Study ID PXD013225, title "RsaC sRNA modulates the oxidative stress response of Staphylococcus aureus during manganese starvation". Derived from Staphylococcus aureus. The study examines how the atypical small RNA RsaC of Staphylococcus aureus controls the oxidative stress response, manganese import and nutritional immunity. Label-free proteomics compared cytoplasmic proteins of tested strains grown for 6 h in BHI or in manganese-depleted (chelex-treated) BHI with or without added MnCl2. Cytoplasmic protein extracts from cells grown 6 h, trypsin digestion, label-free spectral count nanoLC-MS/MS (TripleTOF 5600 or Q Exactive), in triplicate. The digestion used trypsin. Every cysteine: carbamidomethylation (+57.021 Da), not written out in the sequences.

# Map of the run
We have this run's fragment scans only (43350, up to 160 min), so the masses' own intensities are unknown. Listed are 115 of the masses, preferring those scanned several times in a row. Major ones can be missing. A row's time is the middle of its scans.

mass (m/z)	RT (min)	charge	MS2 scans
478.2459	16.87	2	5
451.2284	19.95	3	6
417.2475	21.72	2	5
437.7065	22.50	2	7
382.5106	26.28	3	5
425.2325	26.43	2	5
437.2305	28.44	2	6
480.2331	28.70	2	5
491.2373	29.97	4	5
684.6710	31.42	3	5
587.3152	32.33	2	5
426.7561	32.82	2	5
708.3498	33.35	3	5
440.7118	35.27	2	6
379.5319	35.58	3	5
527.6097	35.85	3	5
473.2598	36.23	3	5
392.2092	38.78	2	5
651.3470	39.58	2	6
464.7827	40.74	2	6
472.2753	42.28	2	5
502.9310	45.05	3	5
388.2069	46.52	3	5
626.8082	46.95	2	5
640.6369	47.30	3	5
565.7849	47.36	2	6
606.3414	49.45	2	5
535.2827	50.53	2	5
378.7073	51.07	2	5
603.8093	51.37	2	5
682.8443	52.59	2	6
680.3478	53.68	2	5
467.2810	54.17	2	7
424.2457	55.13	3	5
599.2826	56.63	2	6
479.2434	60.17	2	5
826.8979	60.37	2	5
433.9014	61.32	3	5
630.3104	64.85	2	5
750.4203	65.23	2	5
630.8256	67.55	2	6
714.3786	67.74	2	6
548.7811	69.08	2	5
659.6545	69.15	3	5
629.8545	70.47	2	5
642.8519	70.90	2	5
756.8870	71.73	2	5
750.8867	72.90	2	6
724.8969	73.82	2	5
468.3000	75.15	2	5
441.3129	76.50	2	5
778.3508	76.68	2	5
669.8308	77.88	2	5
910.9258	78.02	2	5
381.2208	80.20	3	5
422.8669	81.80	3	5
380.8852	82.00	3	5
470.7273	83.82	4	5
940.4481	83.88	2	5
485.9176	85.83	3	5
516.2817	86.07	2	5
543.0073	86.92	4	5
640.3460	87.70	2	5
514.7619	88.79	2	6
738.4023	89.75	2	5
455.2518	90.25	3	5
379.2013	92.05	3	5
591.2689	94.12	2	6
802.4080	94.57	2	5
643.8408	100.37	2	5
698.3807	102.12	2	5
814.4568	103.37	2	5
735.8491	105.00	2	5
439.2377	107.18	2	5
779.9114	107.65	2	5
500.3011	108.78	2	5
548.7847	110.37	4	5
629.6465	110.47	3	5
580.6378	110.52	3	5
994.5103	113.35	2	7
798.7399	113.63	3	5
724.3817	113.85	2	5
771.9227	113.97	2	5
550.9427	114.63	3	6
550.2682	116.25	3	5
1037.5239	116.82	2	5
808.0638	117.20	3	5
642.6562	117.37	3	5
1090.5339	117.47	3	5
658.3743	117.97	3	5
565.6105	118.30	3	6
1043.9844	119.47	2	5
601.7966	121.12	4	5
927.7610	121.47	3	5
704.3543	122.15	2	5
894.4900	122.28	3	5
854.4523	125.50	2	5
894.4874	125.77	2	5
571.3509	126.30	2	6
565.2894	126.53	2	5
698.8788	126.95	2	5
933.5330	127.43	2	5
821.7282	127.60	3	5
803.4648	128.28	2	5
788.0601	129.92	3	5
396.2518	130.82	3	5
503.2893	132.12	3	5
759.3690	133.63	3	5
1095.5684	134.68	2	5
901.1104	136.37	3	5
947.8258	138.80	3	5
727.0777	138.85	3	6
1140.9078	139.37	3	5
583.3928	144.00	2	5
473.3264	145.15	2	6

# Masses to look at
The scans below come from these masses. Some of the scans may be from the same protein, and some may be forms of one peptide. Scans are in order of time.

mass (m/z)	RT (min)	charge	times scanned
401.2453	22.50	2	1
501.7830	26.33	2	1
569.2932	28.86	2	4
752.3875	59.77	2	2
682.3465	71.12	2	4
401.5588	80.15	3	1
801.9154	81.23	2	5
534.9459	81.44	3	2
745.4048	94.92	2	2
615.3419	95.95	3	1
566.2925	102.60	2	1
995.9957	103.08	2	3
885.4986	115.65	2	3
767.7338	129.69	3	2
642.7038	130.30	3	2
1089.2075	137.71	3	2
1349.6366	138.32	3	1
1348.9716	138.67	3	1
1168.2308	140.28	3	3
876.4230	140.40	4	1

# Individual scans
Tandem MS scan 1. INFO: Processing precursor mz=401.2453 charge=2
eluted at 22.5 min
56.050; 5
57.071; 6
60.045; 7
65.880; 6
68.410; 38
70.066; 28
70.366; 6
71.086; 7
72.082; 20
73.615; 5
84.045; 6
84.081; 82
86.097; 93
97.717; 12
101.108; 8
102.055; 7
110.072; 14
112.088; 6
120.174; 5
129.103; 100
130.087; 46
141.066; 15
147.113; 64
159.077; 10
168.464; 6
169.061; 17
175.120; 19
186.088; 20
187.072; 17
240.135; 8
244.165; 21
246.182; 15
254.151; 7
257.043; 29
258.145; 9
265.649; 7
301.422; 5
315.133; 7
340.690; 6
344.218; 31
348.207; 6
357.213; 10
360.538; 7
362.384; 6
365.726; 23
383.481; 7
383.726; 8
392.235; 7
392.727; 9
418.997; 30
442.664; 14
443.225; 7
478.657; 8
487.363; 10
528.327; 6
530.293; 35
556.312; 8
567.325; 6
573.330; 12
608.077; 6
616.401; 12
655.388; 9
Peptide: ANEKLVK
How sure: high
Source protein: ATP-dependent protease ATPase subunit HslU (hslU, P63796)
Fragment annotation: 72.082 = Imm-V | 84.045 = Imm-E-H2O | 84.081 = Imm-K-NH3 | 86.097 = Imm-L/I | 101.108 = Imm-K | 102.055 = Imm-E | 129.103 = y1-H2O | 130.087 = y1-NH3 | 147.113 = y1 | 169.061 = b2-NH3 | 186.088 = b2 | 246.182 = y2 | 315.133 = b3 | 357.213 = y6-NH3++ | 365.726 = y6++ | 392.235 = parent-H2O++ | 392.727 = parent-NH3++ | 443.225 = b4 | 487.363 = y4 | 556.312 = b5 | 616.401 = y5 | 655.388 = b6

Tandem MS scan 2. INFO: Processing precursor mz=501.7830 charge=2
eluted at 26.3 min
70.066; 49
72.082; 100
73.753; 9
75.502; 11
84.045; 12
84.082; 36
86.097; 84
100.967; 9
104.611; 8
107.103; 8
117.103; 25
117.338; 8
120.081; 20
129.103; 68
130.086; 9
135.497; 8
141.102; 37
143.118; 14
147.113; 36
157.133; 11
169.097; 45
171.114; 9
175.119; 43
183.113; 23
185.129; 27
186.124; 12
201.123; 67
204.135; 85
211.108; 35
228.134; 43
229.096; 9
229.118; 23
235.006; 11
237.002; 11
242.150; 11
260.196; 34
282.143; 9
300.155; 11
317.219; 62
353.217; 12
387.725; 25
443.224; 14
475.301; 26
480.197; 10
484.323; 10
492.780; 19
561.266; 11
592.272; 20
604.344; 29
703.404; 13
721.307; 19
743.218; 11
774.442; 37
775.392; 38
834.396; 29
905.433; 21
Peptide: EVAVETARK
How sure: high
Source protein: ATP-dependent protease ATPase subunit HslU (hslU, P63796)
Fragment annotation: 72.082 = Imm-V | 84.045 = Imm-E-H2O | 84.082 = Imm-K-NH3 | 129.103 = y1-H2O | 130.086 = y1-NH3 | 147.113 = y1 | 201.123 = a2 | 211.108 = b2-H2O | 229.118 = b2 | 282.143 = b3-H2O | 300.155 = b3 | 387.725 = y7++ | 475.301 = y4 | 492.780 = parent-H2O++ | 604.344 = y5 | 703.404 = y6 | 774.442 = y7

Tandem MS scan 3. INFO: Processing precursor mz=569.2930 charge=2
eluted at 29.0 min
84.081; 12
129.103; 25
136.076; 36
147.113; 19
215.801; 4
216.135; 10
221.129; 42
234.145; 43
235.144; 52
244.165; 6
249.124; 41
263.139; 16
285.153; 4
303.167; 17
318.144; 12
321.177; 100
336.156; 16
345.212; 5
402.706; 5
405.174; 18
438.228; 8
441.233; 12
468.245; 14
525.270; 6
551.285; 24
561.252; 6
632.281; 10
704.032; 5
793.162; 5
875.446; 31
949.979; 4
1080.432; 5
Peptide: YVASEDKTPK
How sure: high
Source protein: Transcription-repair-coupling factor (mfd, Q99WA0)
Fragment annotation: 84.081 = Imm-K-NH3 | 129.103 = y1-H2O | 136.076 = Imm-Y | 147.113 = y1 | 235.144 = a2 | 244.165 = y2 | 263.139 = b2 | 345.212 = y3 | 402.706 = y7++ | 438.228 = y8++ | 875.446 = y8

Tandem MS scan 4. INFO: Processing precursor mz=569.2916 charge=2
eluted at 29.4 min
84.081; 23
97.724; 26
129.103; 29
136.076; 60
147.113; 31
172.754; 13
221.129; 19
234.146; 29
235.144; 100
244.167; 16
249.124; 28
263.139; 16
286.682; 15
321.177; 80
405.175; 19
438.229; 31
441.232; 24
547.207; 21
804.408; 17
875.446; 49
The same precursor as scan 3 and at about the same time. The peaks in common include scan 3's b2, y1, y2, y8 and y8++.
Peptide: YVASEDKTPK
How sure: fairly high
Source protein: Transcription-repair-coupling factor (mfd, Q99WA0)
Fragment annotation: 84.081 = Imm-K-NH3 | 129.103 = y1-H2O | 136.076 = Imm-Y | 147.113 = y1 | 235.144 = a2 | 244.167 = y2 | 263.139 = b2 | 438.229 = y8++ | 804.408 = y7 | 875.446 = y8

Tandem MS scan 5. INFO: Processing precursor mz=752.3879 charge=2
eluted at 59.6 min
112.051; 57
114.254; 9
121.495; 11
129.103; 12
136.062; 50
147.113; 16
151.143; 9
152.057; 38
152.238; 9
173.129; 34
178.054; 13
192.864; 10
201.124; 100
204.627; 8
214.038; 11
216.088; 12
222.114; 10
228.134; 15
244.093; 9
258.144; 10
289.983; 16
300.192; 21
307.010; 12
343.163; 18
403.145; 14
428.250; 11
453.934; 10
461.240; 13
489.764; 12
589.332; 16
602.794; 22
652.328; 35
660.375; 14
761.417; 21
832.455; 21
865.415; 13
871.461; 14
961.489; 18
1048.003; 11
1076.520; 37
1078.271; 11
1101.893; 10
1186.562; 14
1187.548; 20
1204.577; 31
Peptide: SLVQDEATAKANEK
How sure: high
Source protein: ATP-dependent protease ATPase subunit HslU (hslU, P63796)
Fragment annotation: 129.103 = y1-H2O | 147.113 = y1 | 173.129 = a2 | 201.124 = b2 | 228.134 = int VQ | 244.093 = int QD | 258.144 = y2-H2O | 300.192 = b3 | 343.163 = int VQD | 428.250 = b4 | 461.240 = y4 | 589.332 = y5 | 602.794 = y11++ | 652.328 = y12++ | 660.375 = y6 | 761.417 = y7 | 832.455 = y8 | 961.489 = y9 | 1076.520 = y10 | 1186.562 = y11-H2O | 1187.548 = y11-NH3 | 1204.577 = y11

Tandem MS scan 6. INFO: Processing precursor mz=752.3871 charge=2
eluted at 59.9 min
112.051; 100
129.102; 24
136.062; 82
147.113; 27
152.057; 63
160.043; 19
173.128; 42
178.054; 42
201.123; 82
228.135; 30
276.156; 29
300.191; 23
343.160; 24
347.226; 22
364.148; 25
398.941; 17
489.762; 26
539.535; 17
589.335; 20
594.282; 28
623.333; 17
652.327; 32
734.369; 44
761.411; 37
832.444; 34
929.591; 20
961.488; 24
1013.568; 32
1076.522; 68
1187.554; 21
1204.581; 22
The same precursor as scan 5 and at about the same time. The peaks in common include that scan's y1, y5, y7, y8, y9, y10, y11 and y12++.
Peptide: SLVQDEATAKANEK
How sure: high
Source protein: ATP-dependent protease ATPase subunit HslU (hslU, P63796)
Fragment annotation: 129.102 = y1-H2O | 147.113 = y1 | 173.128 = a2 | 201.123 = b2 | 228.135 = int VQ | 276.156 = y2 | 300.191 = b3 | 343.160 = int VQD | 589.335 = y5 | 594.282 = y11-NH3++ | 652.327 = y12++ | 761.411 = y7 | 832.444 = y8 | 961.488 = y9 | 1076.522 = y10 | 1187.554 = y11-NH3 | 1204.581 = y11

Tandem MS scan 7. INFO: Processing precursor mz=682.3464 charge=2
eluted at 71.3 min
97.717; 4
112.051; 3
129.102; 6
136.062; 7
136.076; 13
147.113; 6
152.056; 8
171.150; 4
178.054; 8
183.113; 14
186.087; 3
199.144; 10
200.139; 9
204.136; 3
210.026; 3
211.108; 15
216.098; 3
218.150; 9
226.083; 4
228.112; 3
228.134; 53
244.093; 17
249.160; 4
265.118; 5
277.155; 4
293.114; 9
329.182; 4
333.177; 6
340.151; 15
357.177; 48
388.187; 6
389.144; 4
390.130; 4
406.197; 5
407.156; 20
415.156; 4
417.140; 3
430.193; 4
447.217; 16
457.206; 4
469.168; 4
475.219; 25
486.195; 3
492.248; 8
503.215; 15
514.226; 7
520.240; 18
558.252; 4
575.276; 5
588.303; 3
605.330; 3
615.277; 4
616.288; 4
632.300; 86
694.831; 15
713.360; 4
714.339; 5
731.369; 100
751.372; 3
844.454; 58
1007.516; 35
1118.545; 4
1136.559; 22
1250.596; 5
Peptide: LNEYIVGQNDAK
How sure: high
Source protein: ATP-dependent protease ATPase subunit HslU (hslU, P63796)
Fragment annotation: 129.102 = y1-H2O | 136.076 = Imm-Y | 147.113 = y1 | 186.087 = int GQ | 200.139 = a2 | 211.108 = b2-NH3 | 216.098 = int NE-CO | 218.150 = y2 | 226.083 = int NE-H2O | 228.134 = b2 | 244.093 = int NE | 249.160 = int YI-CO | 265.118 = int EY-CO | 277.155 = int YI | 293.114 = int EY | 329.182 = a3 | 333.177 = y3 | 340.151 = b3-NH3 | 357.177 = b3 | 388.187 = int EYI-H2O | 389.144 = int NEY-H2O | 406.197 = int EYI | 407.156 = int NEY | 415.156 = int GQND | 430.193 = y4-NH3 | 447.217 = y4 | 492.248 = a4 | 503.215 = b4-NH3 | 520.240 = b4 | 558.252 = y5-NH3 | 575.276 = y5 | 615.277 = y6-NH3 | 632.300 = y6 | 713.360 = y7-H2O | 714.339 = y7-NH3 | 731.369 = y7 | 844.454 = y8 | 1007.516 = y9 | 1118.545 = y10-H2O | 1136.559 = y10 | 1250.596 = y11

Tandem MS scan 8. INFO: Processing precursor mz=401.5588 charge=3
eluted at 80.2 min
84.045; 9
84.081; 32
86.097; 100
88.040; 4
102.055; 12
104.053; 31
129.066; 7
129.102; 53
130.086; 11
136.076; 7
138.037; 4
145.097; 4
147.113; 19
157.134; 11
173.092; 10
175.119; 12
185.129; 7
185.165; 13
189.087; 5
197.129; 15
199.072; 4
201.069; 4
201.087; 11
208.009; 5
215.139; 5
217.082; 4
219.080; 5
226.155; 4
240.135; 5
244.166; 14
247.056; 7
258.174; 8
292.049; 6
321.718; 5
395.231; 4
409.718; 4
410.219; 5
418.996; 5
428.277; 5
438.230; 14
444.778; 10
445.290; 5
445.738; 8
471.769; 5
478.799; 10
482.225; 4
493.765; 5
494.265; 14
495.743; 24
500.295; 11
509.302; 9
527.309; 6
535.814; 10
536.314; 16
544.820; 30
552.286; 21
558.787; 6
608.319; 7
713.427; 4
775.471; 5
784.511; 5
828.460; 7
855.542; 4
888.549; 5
Peptide: MDTAGIRLTPK
How sure: high
Source protein: ATP-dependent protease ATPase subunit HslU (hslU, P63796)
Fragment annotation: 84.081 = Imm-K-NH3 | 86.097 = Imm-L/I | 88.040 = Imm-D | 104.053 = Imm-M | 129.102 = y1-H2O | 130.086 = y1-NH3 | 147.113 = y1 | 219.080 = a2 | 226.155 = y2-H2O | 244.166 = y2 | 428.277 = y8++ | 478.799 = y9++ | 527.309 = y10-H2O++ | 536.314 = y10++ | 784.511 = y7 | 855.542 = y8

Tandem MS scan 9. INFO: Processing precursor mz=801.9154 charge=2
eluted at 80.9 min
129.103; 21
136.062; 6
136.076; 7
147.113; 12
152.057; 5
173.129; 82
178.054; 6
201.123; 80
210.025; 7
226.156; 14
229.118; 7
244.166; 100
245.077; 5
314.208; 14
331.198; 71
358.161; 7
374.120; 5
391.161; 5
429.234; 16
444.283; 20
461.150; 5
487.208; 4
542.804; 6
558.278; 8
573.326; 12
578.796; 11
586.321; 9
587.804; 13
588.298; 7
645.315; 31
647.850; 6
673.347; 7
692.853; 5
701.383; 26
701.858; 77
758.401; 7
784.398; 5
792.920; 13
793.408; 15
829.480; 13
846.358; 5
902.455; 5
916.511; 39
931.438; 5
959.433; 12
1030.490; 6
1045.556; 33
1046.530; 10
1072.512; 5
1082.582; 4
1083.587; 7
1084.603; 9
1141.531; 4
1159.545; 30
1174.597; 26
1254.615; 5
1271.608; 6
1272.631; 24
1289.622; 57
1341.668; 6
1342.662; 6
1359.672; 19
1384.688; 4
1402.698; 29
Peptide: SLLDEESKQEISPK
How sure: high
Source protein: ATP-dependent protease ATPase subunit HslU (hslU, P63796)
Fragment annotation: 129.103 = y1-H2O | 147.113 = y1 | 173.129 = a2 | 201.123 = b2 | 226.156 = y2-H2O | 229.118 = int LD | 244.166 = y2 | 245.077 = int DE | 314.208 = b3 | 331.198 = y3 | 358.161 = int LDE | 374.120 = int DEE | 429.234 = b4 | 444.283 = y4 | 461.150 = int DEES | 558.278 = b5 | 573.326 = y5 | 578.796 = y10-H2O++ | 587.804 = y10++ | 645.315 = y11++ | 692.853 = y12-H2O++ | 701.383 = y6 | 701.858 = y12++ | 758.401 = y13++ | 793.408 = parent-NH3++ | 829.480 = y7 | 902.455 = b8 | 916.511 = y8 | 1045.556 = y9 | 1141.531 = b10-H2O | 1159.545 = b10 | 1174.597 = y10 | 1254.615 = b11-H2O | 1271.608 = y11-H2O | 1272.631 = b11 | 1289.622 = y11 | 1359.672 = b12 | 1384.688 = y12-H2O | 1402.698 = y12

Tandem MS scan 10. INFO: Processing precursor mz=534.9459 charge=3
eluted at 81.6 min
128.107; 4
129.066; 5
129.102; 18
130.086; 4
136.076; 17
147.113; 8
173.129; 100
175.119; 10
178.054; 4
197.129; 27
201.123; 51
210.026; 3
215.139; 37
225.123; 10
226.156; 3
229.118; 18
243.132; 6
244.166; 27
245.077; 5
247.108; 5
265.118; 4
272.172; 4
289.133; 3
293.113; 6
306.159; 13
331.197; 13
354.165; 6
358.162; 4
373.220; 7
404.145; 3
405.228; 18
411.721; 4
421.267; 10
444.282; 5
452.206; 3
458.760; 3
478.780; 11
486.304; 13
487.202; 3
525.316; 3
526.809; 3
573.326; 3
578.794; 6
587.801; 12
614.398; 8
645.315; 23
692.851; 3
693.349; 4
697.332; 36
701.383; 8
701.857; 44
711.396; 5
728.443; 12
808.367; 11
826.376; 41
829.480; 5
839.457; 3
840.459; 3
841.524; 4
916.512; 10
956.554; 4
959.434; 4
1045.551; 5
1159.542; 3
Same neutral mass as scan 9, in a different charge state. The peaks in common include scan 9's y5, y6, y7, y8, y9, y10++, y11++ and y12++.
Peptide: SLLDEESKQEISPK
How sure: high
Source protein: ATP-dependent protease ATPase subunit HslU (hslU, P63796)
Fragment annotation: 129.102 = y1-H2O | 130.086 = y1-NH3 | 147.113 = y1 | 173.129 = a2 | 201.123 = b2 | 215.139 = int EI-CO | 225.123 = int EI-H2O | 226.156 = y2-H2O | 229.118 = int LD | 243.132 = int EI | 244.166 = y2 | 245.077 = int DE | 331.197 = y3 | 358.162 = int LDE | 444.282 = y4 | 458.760 = y8++ | 487.202 = int LDEE | 573.326 = y5 | 578.794 = y10-H2O++ | 587.801 = y10++ | 645.315 = y11++ | 692.851 = y12-H2O++ | 693.349 = y12-NH3++ | 701.383 = y6 | 701.857 = y12++ | 829.480 = y7 | 916.512 = y8 | 1045.551 = y9 | 1159.542 = b10

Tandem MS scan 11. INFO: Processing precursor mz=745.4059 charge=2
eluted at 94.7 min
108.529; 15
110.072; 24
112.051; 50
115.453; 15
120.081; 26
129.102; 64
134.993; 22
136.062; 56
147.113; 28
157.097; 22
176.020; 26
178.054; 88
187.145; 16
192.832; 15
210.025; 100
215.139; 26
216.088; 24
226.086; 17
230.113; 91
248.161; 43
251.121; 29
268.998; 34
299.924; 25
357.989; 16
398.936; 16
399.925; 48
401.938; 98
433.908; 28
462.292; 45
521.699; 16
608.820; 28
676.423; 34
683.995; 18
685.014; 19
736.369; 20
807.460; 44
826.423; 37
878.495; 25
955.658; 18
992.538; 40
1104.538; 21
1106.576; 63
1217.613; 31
Peptide: VGVQNNAMTITLTK
How sure: high
Source protein: Transcription-repair-coupling factor (mfd, Q99WA0)
Fragment annotation: 129.102 = a2 | 147.113 = y1 | 157.097 = b2 | 248.161 = y2 | 462.292 = y4 | 608.820 = y11-H2O++ | 676.423 = y6 | 807.460 = y7 | 878.495 = y8 | 992.538 = y9 | 1217.613 = y11-NH3

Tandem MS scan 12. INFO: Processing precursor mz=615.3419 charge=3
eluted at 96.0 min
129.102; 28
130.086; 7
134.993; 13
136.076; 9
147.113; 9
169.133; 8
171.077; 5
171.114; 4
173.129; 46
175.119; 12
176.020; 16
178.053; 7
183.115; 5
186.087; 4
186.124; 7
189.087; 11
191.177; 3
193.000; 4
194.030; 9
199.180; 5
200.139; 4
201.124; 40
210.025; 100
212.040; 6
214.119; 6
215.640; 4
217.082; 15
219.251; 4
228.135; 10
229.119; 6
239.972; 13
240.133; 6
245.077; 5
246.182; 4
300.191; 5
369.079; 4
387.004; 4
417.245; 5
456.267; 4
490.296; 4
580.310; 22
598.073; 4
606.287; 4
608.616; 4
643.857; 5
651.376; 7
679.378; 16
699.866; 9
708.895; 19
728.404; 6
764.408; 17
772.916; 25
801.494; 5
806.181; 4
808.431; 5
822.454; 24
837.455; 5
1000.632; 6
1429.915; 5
Against scan 5, the neutral mass is about 340.24 Da heavier. Recurring here: scan 5's b2, b3 and y1. Shifted by that mass, divided by the ion's charge: scan 5's y4 to 801.494 (y7 here), y6 to 1000.632 (y9 here), y11++ to 772.916 (y14++ here), y12++ to 822.454 (y15++ here).
Peptide: SLVQDEATAKANEKLVK
How sure: high
Source protein: ATP-dependent protease ATPase subunit HslU (hslU, P63796)
Fragment annotation: 129.102 = y1-H2O | 130.086 = y1-NH3 | 147.113 = y1 | 173.129 = a2 | 183.115 = b2-H2O | 201.124 = b2 | 246.182 = y2 | 300.191 = b3 | 606.287 = b12-NH3++ | 651.376 = y12++ | 708.895 = y13++ | 764.408 = y14-NH3++ | 772.916 = y14++ | 801.494 = y7 | 822.454 = y15++ | 1000.632 = y9

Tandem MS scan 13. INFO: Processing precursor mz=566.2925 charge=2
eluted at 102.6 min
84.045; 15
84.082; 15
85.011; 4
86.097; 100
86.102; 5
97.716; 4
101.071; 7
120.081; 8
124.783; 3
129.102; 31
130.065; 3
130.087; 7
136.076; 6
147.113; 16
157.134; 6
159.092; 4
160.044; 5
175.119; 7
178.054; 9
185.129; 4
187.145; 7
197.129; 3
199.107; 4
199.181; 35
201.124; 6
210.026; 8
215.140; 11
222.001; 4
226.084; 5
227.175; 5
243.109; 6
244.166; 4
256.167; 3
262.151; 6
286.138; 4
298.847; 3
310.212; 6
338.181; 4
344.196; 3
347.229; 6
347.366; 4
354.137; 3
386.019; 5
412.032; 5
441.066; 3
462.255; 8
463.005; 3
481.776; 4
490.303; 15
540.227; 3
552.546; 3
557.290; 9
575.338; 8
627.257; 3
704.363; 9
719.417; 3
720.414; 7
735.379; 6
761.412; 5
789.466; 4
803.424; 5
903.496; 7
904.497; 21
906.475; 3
Peptide: QNQWLDSLK
How sure: high
Source protein: Transcription-repair-coupling factor (mfd, Q99WA0)
Fragment annotation: 84.045 = Imm-Q-NH3 | 84.082 = Imm-K-NH3 | 86.097 = Imm-L/I | 101.071 = a1 | 129.102 = y1-H2O | 130.087 = y1-NH3 | 147.113 = y1 | 159.092 = Imm-W | 226.084 = b2-NH3 | 243.109 = b2 | 347.229 = y3 | 354.137 = b3-NH3 | 462.255 = y4 | 540.227 = b4-NH3 | 557.290 = parent-H2O++ | 575.338 = y5 | 761.412 = y6

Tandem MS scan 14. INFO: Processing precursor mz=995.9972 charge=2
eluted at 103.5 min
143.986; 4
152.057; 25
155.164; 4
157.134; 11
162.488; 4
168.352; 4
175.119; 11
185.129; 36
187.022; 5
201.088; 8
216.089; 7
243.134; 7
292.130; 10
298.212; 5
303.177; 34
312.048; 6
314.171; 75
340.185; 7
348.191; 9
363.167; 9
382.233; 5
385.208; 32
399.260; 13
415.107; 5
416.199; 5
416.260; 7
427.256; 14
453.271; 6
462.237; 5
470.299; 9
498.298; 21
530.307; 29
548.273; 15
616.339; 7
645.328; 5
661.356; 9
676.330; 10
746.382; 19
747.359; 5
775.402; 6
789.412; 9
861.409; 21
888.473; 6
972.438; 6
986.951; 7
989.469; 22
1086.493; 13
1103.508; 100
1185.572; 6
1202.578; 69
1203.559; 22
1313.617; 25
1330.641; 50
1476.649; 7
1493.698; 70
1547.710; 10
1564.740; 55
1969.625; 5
Peptide: LAEIAYQVNQDTDNIGAR
How sure: high
Source protein: ATP-dependent protease ATPase subunit HslU (hslU, P63796)
Fragment annotation: 157.134 = a2 | 175.119 = y1 | 185.129 = b2 | 201.088 = int AE | 243.134 = int EI | 292.130 = int YQ | 303.177 = y3 | 314.171 = b3 | 348.191 = int IAY | 363.167 = int AYQ | 385.208 = int AEIA | 399.260 = a4 | 416.260 = y4 | 427.256 = b4 | 462.237 = int AYQV | 470.299 = a5 | 498.298 = b5 | 530.307 = y5 | 645.328 = y6 | 661.356 = b6 | 746.382 = y7 | 747.359 = y13++ | 789.412 = b7 | 861.409 = y8 | 888.473 = b8 | 972.438 = y9-NH3 | 989.469 = y9 | 1086.493 = y10-NH3 | 1103.508 = y10 | 1202.578 = y11 | 1313.617 = y12-NH3 | 1330.641 = y12 | 1476.649 = y13-NH3 | 1493.698 = y13 | 1547.710 = y14-NH3 | 1564.740 = y14

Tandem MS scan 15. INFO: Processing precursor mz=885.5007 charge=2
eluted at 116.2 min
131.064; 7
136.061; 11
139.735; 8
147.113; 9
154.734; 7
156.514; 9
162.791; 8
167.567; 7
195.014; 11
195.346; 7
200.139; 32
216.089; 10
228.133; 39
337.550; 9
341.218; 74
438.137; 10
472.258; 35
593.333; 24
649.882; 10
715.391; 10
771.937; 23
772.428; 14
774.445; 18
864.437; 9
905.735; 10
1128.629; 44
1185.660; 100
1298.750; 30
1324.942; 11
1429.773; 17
Peptide: NILMIGPTGVGKTEIAR
How sure: fairly high
Source protein: ATP-dependent protease ATPase subunit HslU (hslU, P63796)
Fragment annotation: 200.139 = a2 | 228.133 = b2 | 341.218 = b3 | 472.258 = b4 | 593.333 = y12++ | 649.882 = y13++ | 715.391 = y14++ | 771.937 = y15++ | 774.445 = y7 | 1128.629 = y11 | 1185.660 = y12 | 1298.750 = y13 | 1429.773 = y14

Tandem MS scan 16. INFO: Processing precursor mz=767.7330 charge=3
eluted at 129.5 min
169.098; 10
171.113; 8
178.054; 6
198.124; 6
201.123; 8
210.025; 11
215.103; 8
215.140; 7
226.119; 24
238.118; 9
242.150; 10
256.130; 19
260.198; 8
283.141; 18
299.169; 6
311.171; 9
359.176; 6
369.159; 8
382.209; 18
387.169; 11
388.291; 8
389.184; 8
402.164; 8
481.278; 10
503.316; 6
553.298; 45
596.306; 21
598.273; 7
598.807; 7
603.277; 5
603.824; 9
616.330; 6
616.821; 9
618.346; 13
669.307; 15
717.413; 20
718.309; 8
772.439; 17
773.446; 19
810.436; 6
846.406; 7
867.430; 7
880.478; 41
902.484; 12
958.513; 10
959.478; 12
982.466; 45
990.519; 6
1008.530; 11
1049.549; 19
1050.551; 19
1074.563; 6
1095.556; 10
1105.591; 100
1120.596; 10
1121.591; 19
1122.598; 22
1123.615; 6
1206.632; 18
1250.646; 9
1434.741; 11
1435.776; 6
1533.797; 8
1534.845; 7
Peptide: APSMPNAVVDITPQYVDDKLK
How sure: high
Source protein: ATP-dependent protease ATPase subunit HslU (hslU, P63796)
Fragment annotation: 169.098 = b2 | 171.113 = int AV | 198.124 = int PQ-CO | 215.103 = int VD | 215.140 = int IT | 226.119 = int PQ | 238.118 = b3-H2O | 256.130 = b3 | 260.198 = y2 | 283.141 = int PNA | 359.176 = a4 | 369.159 = b4-H2O | 382.209 = int PNAV | 387.169 = b4 | 388.291 = y3 | 389.184 = int PQY | 481.278 = int PNAVV | 503.316 = y4 | 553.298 = y9++ | 596.306 = int PNAVVD | 598.273 = b6 | 603.277 = int PQYVD | 603.824 = y10++ | 618.346 = y5 | 669.307 = b7 | 717.413 = y6 | 718.309 = int PQYVDD | 867.430 = b9 | 880.478 = y7 | 982.466 = b10 | 990.519 = y8-H2O | 1008.530 = y8 | 1095.556 = b11 | 1105.591 = y9 | 1206.632 = y10 | 1434.741 = y12 | 1533.797 = y13

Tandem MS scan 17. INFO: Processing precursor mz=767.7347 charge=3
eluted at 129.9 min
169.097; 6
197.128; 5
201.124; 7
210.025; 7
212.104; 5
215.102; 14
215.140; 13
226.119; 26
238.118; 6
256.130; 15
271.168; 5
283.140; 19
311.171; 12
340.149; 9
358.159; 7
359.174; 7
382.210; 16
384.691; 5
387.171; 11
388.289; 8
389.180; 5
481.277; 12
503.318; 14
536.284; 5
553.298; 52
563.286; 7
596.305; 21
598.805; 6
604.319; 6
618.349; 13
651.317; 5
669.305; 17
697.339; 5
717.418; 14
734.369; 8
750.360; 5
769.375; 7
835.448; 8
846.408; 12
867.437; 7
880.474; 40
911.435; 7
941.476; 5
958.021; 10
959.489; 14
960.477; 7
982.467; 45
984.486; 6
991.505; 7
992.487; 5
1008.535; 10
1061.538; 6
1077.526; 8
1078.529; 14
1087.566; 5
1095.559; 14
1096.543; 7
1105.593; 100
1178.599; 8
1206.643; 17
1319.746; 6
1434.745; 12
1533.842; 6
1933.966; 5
The same precursor as scan 16 and at about the same time. The peaks in common include that scan's y5, y6, y7, y8, y9, y9++, y10 and y12.
Peptide: APSMPNAVVDITPQYVDDKLK
How sure: high
Source protein: ATP-dependent protease ATPase subunit HslU (hslU, P63796)
Fragment annotation: 169.097 = b2 | 197.128 = int IT-H2O | 212.104 = int PN | 215.102 = int VD | 215.140 = int IT | 226.119 = int PQ | 238.118 = b3-H2O | 256.130 = b3 | 283.140 = int PNA | 359.174 = a4 | 382.210 = int PNAV | 387.171 = b4 | 388.289 = y3 | 389.180 = int PQY | 481.277 = int PNAVV | 503.318 = y4 | 553.298 = y9++ | 596.305 = int PNAVVD | 618.349 = y5 | 669.305 = b7 | 717.418 = y6 | 750.360 = b8-H2O | 867.437 = b9 | 880.474 = y7 | 958.021 = y17++ | 982.467 = b10 | 991.505 = y8-NH3 | 1008.535 = y8 | 1077.526 = b11-H2O | 1078.529 = b11-NH3 | 1087.566 = y9-H2O | 1095.559 = b11 | 1105.593 = y9 | 1178.599 = b12-H2O | 1206.643 = y10 | 1319.746 = y11 | 1434.745 = y12 | 1533.842 = y13

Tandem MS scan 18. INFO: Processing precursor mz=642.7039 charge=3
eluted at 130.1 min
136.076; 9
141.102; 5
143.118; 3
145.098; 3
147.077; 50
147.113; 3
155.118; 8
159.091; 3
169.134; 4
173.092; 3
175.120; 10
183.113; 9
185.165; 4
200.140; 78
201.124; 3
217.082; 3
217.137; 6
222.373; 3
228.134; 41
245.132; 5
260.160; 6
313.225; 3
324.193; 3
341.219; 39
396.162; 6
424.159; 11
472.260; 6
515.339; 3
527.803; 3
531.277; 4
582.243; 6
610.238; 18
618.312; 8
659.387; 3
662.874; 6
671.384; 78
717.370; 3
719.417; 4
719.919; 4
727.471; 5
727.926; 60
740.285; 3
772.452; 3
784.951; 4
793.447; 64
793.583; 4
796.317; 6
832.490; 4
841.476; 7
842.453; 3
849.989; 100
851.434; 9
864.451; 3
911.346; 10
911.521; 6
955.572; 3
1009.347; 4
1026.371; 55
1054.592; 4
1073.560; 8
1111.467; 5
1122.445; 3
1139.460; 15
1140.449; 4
Compared with scan 15, this peptide measures about 156.10 Da heavier. Recurring here: scan 15's b2, b3 and b4. Shifted by that mass, divided by the ion's charge: that scan's y12++ to 671.384 (y13++ here), y13++ to 727.926 (y14++ here), y14++ to 793.447 (y15++ here), y15++ to 849.989 (y16++ here).
Peptide: NILMIGPTGVGKTEIARR
How sure: fairly high
Source protein: ATP-dependent protease ATPase subunit HslU (hslU, P63796)
Fragment annotation: 175.120 = y1 | 200.140 = a2 | 217.137 = int LM-CO | 228.134 = b2 | 245.132 = int LM | 313.225 = a3 | 324.193 = b3-NH3 | 341.219 = b3 | 472.260 = b4 | 515.339 = y4 | 662.874 = y13-NH3++ | 671.384 = y13++ | 719.417 = y14-NH3++ | 719.919 = y14-NH3++ 13C | 727.926 = y14++ | 793.447 = y15++ | 841.476 = y16-NH3++ | 849.989 = y16++
Further peaks fit a co-eluting peptide: DGNHWWDDIQ/2 at m/z 643.27, with 147.077 = y1 | 260.160 = y2 | 424.159 = b4 | 610.238 = b5 | 796.317 = b6 | 911.346 = b7 | 1026.371 = b8 | 1139.460 = b9

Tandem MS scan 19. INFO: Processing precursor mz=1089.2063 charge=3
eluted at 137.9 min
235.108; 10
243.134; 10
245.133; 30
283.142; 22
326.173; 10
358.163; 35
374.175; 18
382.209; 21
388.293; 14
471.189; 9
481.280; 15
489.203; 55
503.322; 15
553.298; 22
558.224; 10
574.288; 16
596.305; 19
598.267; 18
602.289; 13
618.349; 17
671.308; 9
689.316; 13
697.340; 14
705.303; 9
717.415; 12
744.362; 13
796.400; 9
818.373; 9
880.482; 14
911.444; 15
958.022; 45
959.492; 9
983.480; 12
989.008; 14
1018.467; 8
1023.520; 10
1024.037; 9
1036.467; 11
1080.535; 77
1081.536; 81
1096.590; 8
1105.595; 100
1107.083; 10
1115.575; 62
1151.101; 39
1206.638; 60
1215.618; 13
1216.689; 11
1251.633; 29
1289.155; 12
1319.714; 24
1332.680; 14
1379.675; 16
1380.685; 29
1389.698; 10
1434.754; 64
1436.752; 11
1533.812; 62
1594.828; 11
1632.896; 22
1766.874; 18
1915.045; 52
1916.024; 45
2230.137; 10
Relative to scan 17, the neutral mass is about 964.41 Da heavier. Shared peaks include scan 17's y6, y7, y9, y9++, y10, y12, y13 and y17++.
Peptide: MLEDLSFEAPSMPNAVVDITPQYVDDKLK
How sure: high
Source protein: ATP-dependent protease ATPase subunit HslU (hslU, P63796)
Fragment annotation: 235.108 = int SF | 243.134 = int LE | 245.133 = b2 | 283.142 = int PNA | 358.163 = int LED | 374.175 = b3 | 382.209 = int PNAV | 388.293 = y3 | 471.189 = b4-H2O | 481.280 = int PNAVV | 489.203 = b4 | 503.322 = y4 | 553.298 = y9++ | 596.305 = int PNAVVD | 598.267 = int PSMPNA | 602.289 = b5 | 618.349 = y5 | 671.308 = b6-H2O | 689.316 = b6 | 717.415 = y6 | 818.373 = b7-H2O | 880.482 = y7 | 958.022 = y17++ | 1018.467 = b9-H2O | 1023.520 = y18++ | 1036.467 = b9 | 1105.595 = y9 | 1107.083 = y20-NH3++ | 1115.575 = y20++ | 1151.101 = y21++ | 1206.638 = y10 | 1215.618 = y22++ | 1289.155 = y23++ | 1319.714 = y11 | 1332.680 = y24++ | 1380.685 = y25-NH3++ | 1434.754 = y12 | 1533.812 = y13 | 1632.896 = y14 | 1915.045 = y17 | 2230.137 = y20

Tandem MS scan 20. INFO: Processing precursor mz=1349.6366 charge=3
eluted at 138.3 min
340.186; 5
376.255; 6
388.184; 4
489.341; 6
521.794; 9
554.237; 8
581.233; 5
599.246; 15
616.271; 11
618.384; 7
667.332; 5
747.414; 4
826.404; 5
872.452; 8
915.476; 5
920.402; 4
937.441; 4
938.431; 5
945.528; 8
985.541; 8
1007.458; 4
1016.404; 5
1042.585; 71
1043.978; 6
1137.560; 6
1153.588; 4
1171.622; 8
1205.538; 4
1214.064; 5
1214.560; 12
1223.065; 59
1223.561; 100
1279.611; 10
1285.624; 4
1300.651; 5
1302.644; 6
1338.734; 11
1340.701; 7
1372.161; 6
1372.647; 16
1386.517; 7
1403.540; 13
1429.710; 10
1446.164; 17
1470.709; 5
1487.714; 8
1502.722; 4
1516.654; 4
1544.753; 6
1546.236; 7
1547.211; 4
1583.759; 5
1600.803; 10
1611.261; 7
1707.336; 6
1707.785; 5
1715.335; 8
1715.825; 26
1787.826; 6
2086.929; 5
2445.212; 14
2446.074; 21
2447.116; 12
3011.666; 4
Peptide: ASQTNNPLESLFGGAIPN[Deamidated]FGQNNEDEEEPPTEEIKTK with an M+1 precursor
How sure: fairly high
Source protein: ATP-dependent protease ATPase subunit HslU (hslU, P63796)
Fragment annotation: 340.186 = int PLE | 376.255 = y3 | 388.184 = b4 | 489.341 = y4 | 521.794 = y9++ | 599.246 = b6-NH3 | 616.271 = b6 | 618.384 = y5 | 667.332 = int PPTEEI | 747.414 = y6 | 826.404 = b8 | 937.441 = b9-H2O | 938.431 = b9-NH3 | 945.528 = y8 | 1042.585 = y9 | 1043.978 = y18++ | 1137.560 = b11-H2O | 1153.588 = y10-H2O | 1171.622 = y10 | 1214.560 = y21-H2O++ | 1223.561 = y21++ | 1285.624 = b12-NH3 | 1300.651 = y11 | 1302.644 = b12 | 1372.647 = y25++ | 1429.710 = y12 | 1446.164 = y26++ | 1470.709 = b15-NH3 | 1487.714 = b15 | 1502.722 = y27++ | 1544.753 = y13 | 1546.236 = y28++ | 1583.759 = b16-NH3 | 1600.803 = b16 | 1715.825 = y31++ | 1787.826 = y15 | 2086.929 = y18 | 2446.074 = y21

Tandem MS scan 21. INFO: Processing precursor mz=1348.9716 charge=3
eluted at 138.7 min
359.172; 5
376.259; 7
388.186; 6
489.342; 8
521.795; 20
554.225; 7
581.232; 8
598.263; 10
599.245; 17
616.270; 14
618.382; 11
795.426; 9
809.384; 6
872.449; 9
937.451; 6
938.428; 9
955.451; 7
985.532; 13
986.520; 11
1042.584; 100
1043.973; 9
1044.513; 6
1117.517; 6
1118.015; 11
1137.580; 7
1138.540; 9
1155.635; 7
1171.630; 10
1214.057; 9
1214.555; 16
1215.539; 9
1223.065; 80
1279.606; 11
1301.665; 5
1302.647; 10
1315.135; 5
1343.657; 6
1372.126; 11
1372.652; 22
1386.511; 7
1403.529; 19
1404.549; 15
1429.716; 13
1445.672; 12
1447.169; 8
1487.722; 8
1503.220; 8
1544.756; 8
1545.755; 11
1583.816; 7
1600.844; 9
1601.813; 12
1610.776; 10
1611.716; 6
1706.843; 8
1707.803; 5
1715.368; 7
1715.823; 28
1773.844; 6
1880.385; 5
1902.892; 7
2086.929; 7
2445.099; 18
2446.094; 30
Peptide: ASQTNNPLESLFGGAIPNFGQNNEDEEEPPTEEIKTK
How sure: fairly high
Source protein: ATP-dependent protease ATPase subunit HslU (hslU, P63796)
Fragment annotation: 359.172 = int PNF | 376.259 = y3 | 388.186 = b4 | 489.342 = y4 | 521.795 = y9++ | 598.263 = b6-H2O | 599.245 = b6-NH3 | 616.270 = b6 | 618.382 = y5 | 809.384 = b8-NH3 | 937.451 = b9-H2O | 938.428 = b9-NH3 | 955.451 = b9 | 1042.584 = y9 | 1043.973 = y18++ | 1117.517 = y19++ | 1118.015 = y19++ 13C | 1137.580 = b11-H2O | 1138.540 = b11-NH3 | 1171.630 = y10 | 1214.057 = y21-H2O++ | 1214.555 = y21-NH3++ | 1223.065 = y21++ | 1279.606 = y22++ | 1302.647 = b12 | 1315.135 = y23++ | 1343.657 = y24++ | 1372.126 = y25++ | 1429.716 = y12 | 1445.672 = y26++ | 1487.722 = b15 | 1544.756 = y13 | 1545.755 = y28++ | 1706.843 = y31-NH3++ | 2086.929 = y18 | 2445.099 = y21 | 2446.094 = y21 13C

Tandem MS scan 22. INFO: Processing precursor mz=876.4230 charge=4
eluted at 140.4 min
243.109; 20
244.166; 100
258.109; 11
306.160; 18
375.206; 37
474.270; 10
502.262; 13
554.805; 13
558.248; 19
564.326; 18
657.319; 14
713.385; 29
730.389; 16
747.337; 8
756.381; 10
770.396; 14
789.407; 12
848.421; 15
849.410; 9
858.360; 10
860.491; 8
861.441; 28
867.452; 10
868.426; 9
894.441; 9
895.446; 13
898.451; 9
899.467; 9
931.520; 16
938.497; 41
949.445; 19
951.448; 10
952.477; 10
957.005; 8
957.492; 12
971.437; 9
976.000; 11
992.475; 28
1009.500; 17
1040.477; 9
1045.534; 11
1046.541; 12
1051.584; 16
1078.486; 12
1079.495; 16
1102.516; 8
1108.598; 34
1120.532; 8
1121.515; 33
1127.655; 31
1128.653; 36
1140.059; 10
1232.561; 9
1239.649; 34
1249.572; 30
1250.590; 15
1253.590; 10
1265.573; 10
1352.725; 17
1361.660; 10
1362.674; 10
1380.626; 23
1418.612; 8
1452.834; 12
Peptide: IKVEQDPGALGMLGTNQNQQMQEMMNQLMPK
How sure: high
Source protein: ATP-dependent protease ATPase subunit HslU (hslU, P63796)
Fragment annotation: 243.109 = int NQ | 244.166 = y2 | 258.109 = int EQ | 375.206 = y3 | 554.805 = b11++ | 713.385 = b6 | 730.389 = y6 | 861.441 = y7 | 867.452 = b8 | 868.426 = b17-NH3++ | 938.497 = b9 | 992.475 = y8 | 1051.584 = b10 | 1108.598 = b11 | 1121.515 = y9 | 1232.561 = y10-NH3 | 1239.649 = b12 | 1249.572 = y10 | 1352.725 = b13 | 1380.626 = y11
Further peaks fit a co-eluting peptide: LANCHDFIMQFDEGYDTLVGER/3 at m/z 877.39, with 789.407 = y7 | 858.360 = b7 | 952.477 = y8 | 971.437 = b8 | 1009.500 = y9

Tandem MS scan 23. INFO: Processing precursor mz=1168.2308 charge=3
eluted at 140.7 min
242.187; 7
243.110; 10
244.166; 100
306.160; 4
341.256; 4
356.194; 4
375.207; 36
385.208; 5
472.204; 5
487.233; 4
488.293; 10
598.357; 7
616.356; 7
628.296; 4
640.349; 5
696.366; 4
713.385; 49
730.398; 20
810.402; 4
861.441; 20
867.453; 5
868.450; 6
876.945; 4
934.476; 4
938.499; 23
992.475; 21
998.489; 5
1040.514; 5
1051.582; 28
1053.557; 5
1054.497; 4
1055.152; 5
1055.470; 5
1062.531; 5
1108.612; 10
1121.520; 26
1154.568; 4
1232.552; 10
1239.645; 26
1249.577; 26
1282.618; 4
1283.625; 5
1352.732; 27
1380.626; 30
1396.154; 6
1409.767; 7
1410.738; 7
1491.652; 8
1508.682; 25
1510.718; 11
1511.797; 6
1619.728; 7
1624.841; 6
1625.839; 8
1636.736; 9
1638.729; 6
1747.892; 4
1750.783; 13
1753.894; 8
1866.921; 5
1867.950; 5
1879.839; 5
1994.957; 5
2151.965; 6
The same neutral mass as scan 22, in a different charge state and at about the same time. The peaks in common include scan 22's y2, y3, y6, y7, y8, y9, y10 and y11.
Peptide: IKVEQDPGALGMLGTNQNQQMQEMMNQLMPK
How sure: high
Source protein: ATP-dependent protease ATPase subunit HslU (hslU, P63796)
Fragment annotation: 242.187 = b2 | 243.110 = int NQ | 244.166 = y2 | 341.256 = b3 | 356.194 = int NQL | 375.207 = y3 | 472.204 = int VEQD | 487.233 = int MNQL | 488.293 = y4 | 598.357 = b5 | 616.356 = y5 | 696.366 = b6-NH3 | 713.385 = b6 | 730.398 = y6 | 861.441 = y7 | 867.453 = b8 | 868.450 = b17-NH3++ | 876.945 = b17++ | 938.499 = b9 | 992.475 = y8 | 1051.582 = b10 | 1108.612 = b11 | 1121.520 = y9 | 1232.552 = y10-NH3 | 1239.645 = b12 | 1249.577 = y10 | 1352.732 = b13 | 1380.626 = y11 | 1409.767 = b14 | 1491.652 = y12-NH3 | 1508.682 = y12 | 1619.728 = y13-NH3 | 1624.841 = b16 | 1625.839 = b16 13C | 1636.736 = y13 | 1750.783 = y14 | 1866.921 = b18

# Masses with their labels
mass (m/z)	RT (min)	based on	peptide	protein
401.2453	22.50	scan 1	ANEKLVK	hslU
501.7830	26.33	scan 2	EVAVETARK	hslU
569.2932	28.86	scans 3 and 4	YVASEDKTPK	mfd
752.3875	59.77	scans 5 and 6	SLVQDEATAKANEK	hslU
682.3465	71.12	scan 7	LNEYIVGQNDAK	hslU
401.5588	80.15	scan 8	MDTAGIRLTPK	hslU
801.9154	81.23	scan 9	SLLDEESKQEISPK	hslU
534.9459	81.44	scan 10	SLLDEESKQEISPK	hslU
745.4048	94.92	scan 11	VGVQNNAMTITLTK	mfd
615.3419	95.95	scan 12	SLVQDEATAKANEKLVK	hslU
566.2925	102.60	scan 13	QNQWLDSLK	mfd
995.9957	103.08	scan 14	LAEIAYQVNQDTDNIGAR	hslU
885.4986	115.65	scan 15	NILMIGPTGVGKTEIAR	hslU
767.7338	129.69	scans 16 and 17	APSMPNAVVDITPQYVDDKLK	hslU
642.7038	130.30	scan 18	NILMIGPTGVGKTEIARR	hslU
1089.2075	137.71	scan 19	MLEDLSFEAPSMPNAVVDITPQYVDDKLK	hslU
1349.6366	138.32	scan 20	ASQTNNPLESLFGGAIPN[Deamidated]FGQNNEDEEEPPTEEIKTK with an M+1 precursor	hslU
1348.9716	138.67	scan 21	ASQTNNPLESLFGGAIPNFGQNNEDEEEPPTEEIKTK	hslU
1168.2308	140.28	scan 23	IKVEQDPGALGMLGTNQNQQMQEMMNQLMPK	hslU
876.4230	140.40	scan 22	IKVEQDPGALGMLGTNQNQQMQEMMNQLMPK	hslU

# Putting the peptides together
- Scans 1, 2, 5, 6, 7, 8, 9, 10, 12, 14, 15, 16, 17, 18, 19, 20, 21, 22 and 23: 14 peptides of ATP-dependent protease ATPase subunit HslU (hslU, P63796). These scans cover residues 1-11, 17-28, 42-73, 121-137, 147-183, 203-233, 239-247, 400-417 and 426-454 of its 467 residues.
- Scans 3, 4, 11 and 13: 3 peptides of Transcription-repair-coupling factor (mfd, Q99WA0). These scans cover residues 550-559 and 1130-1152 of its 1168 residues.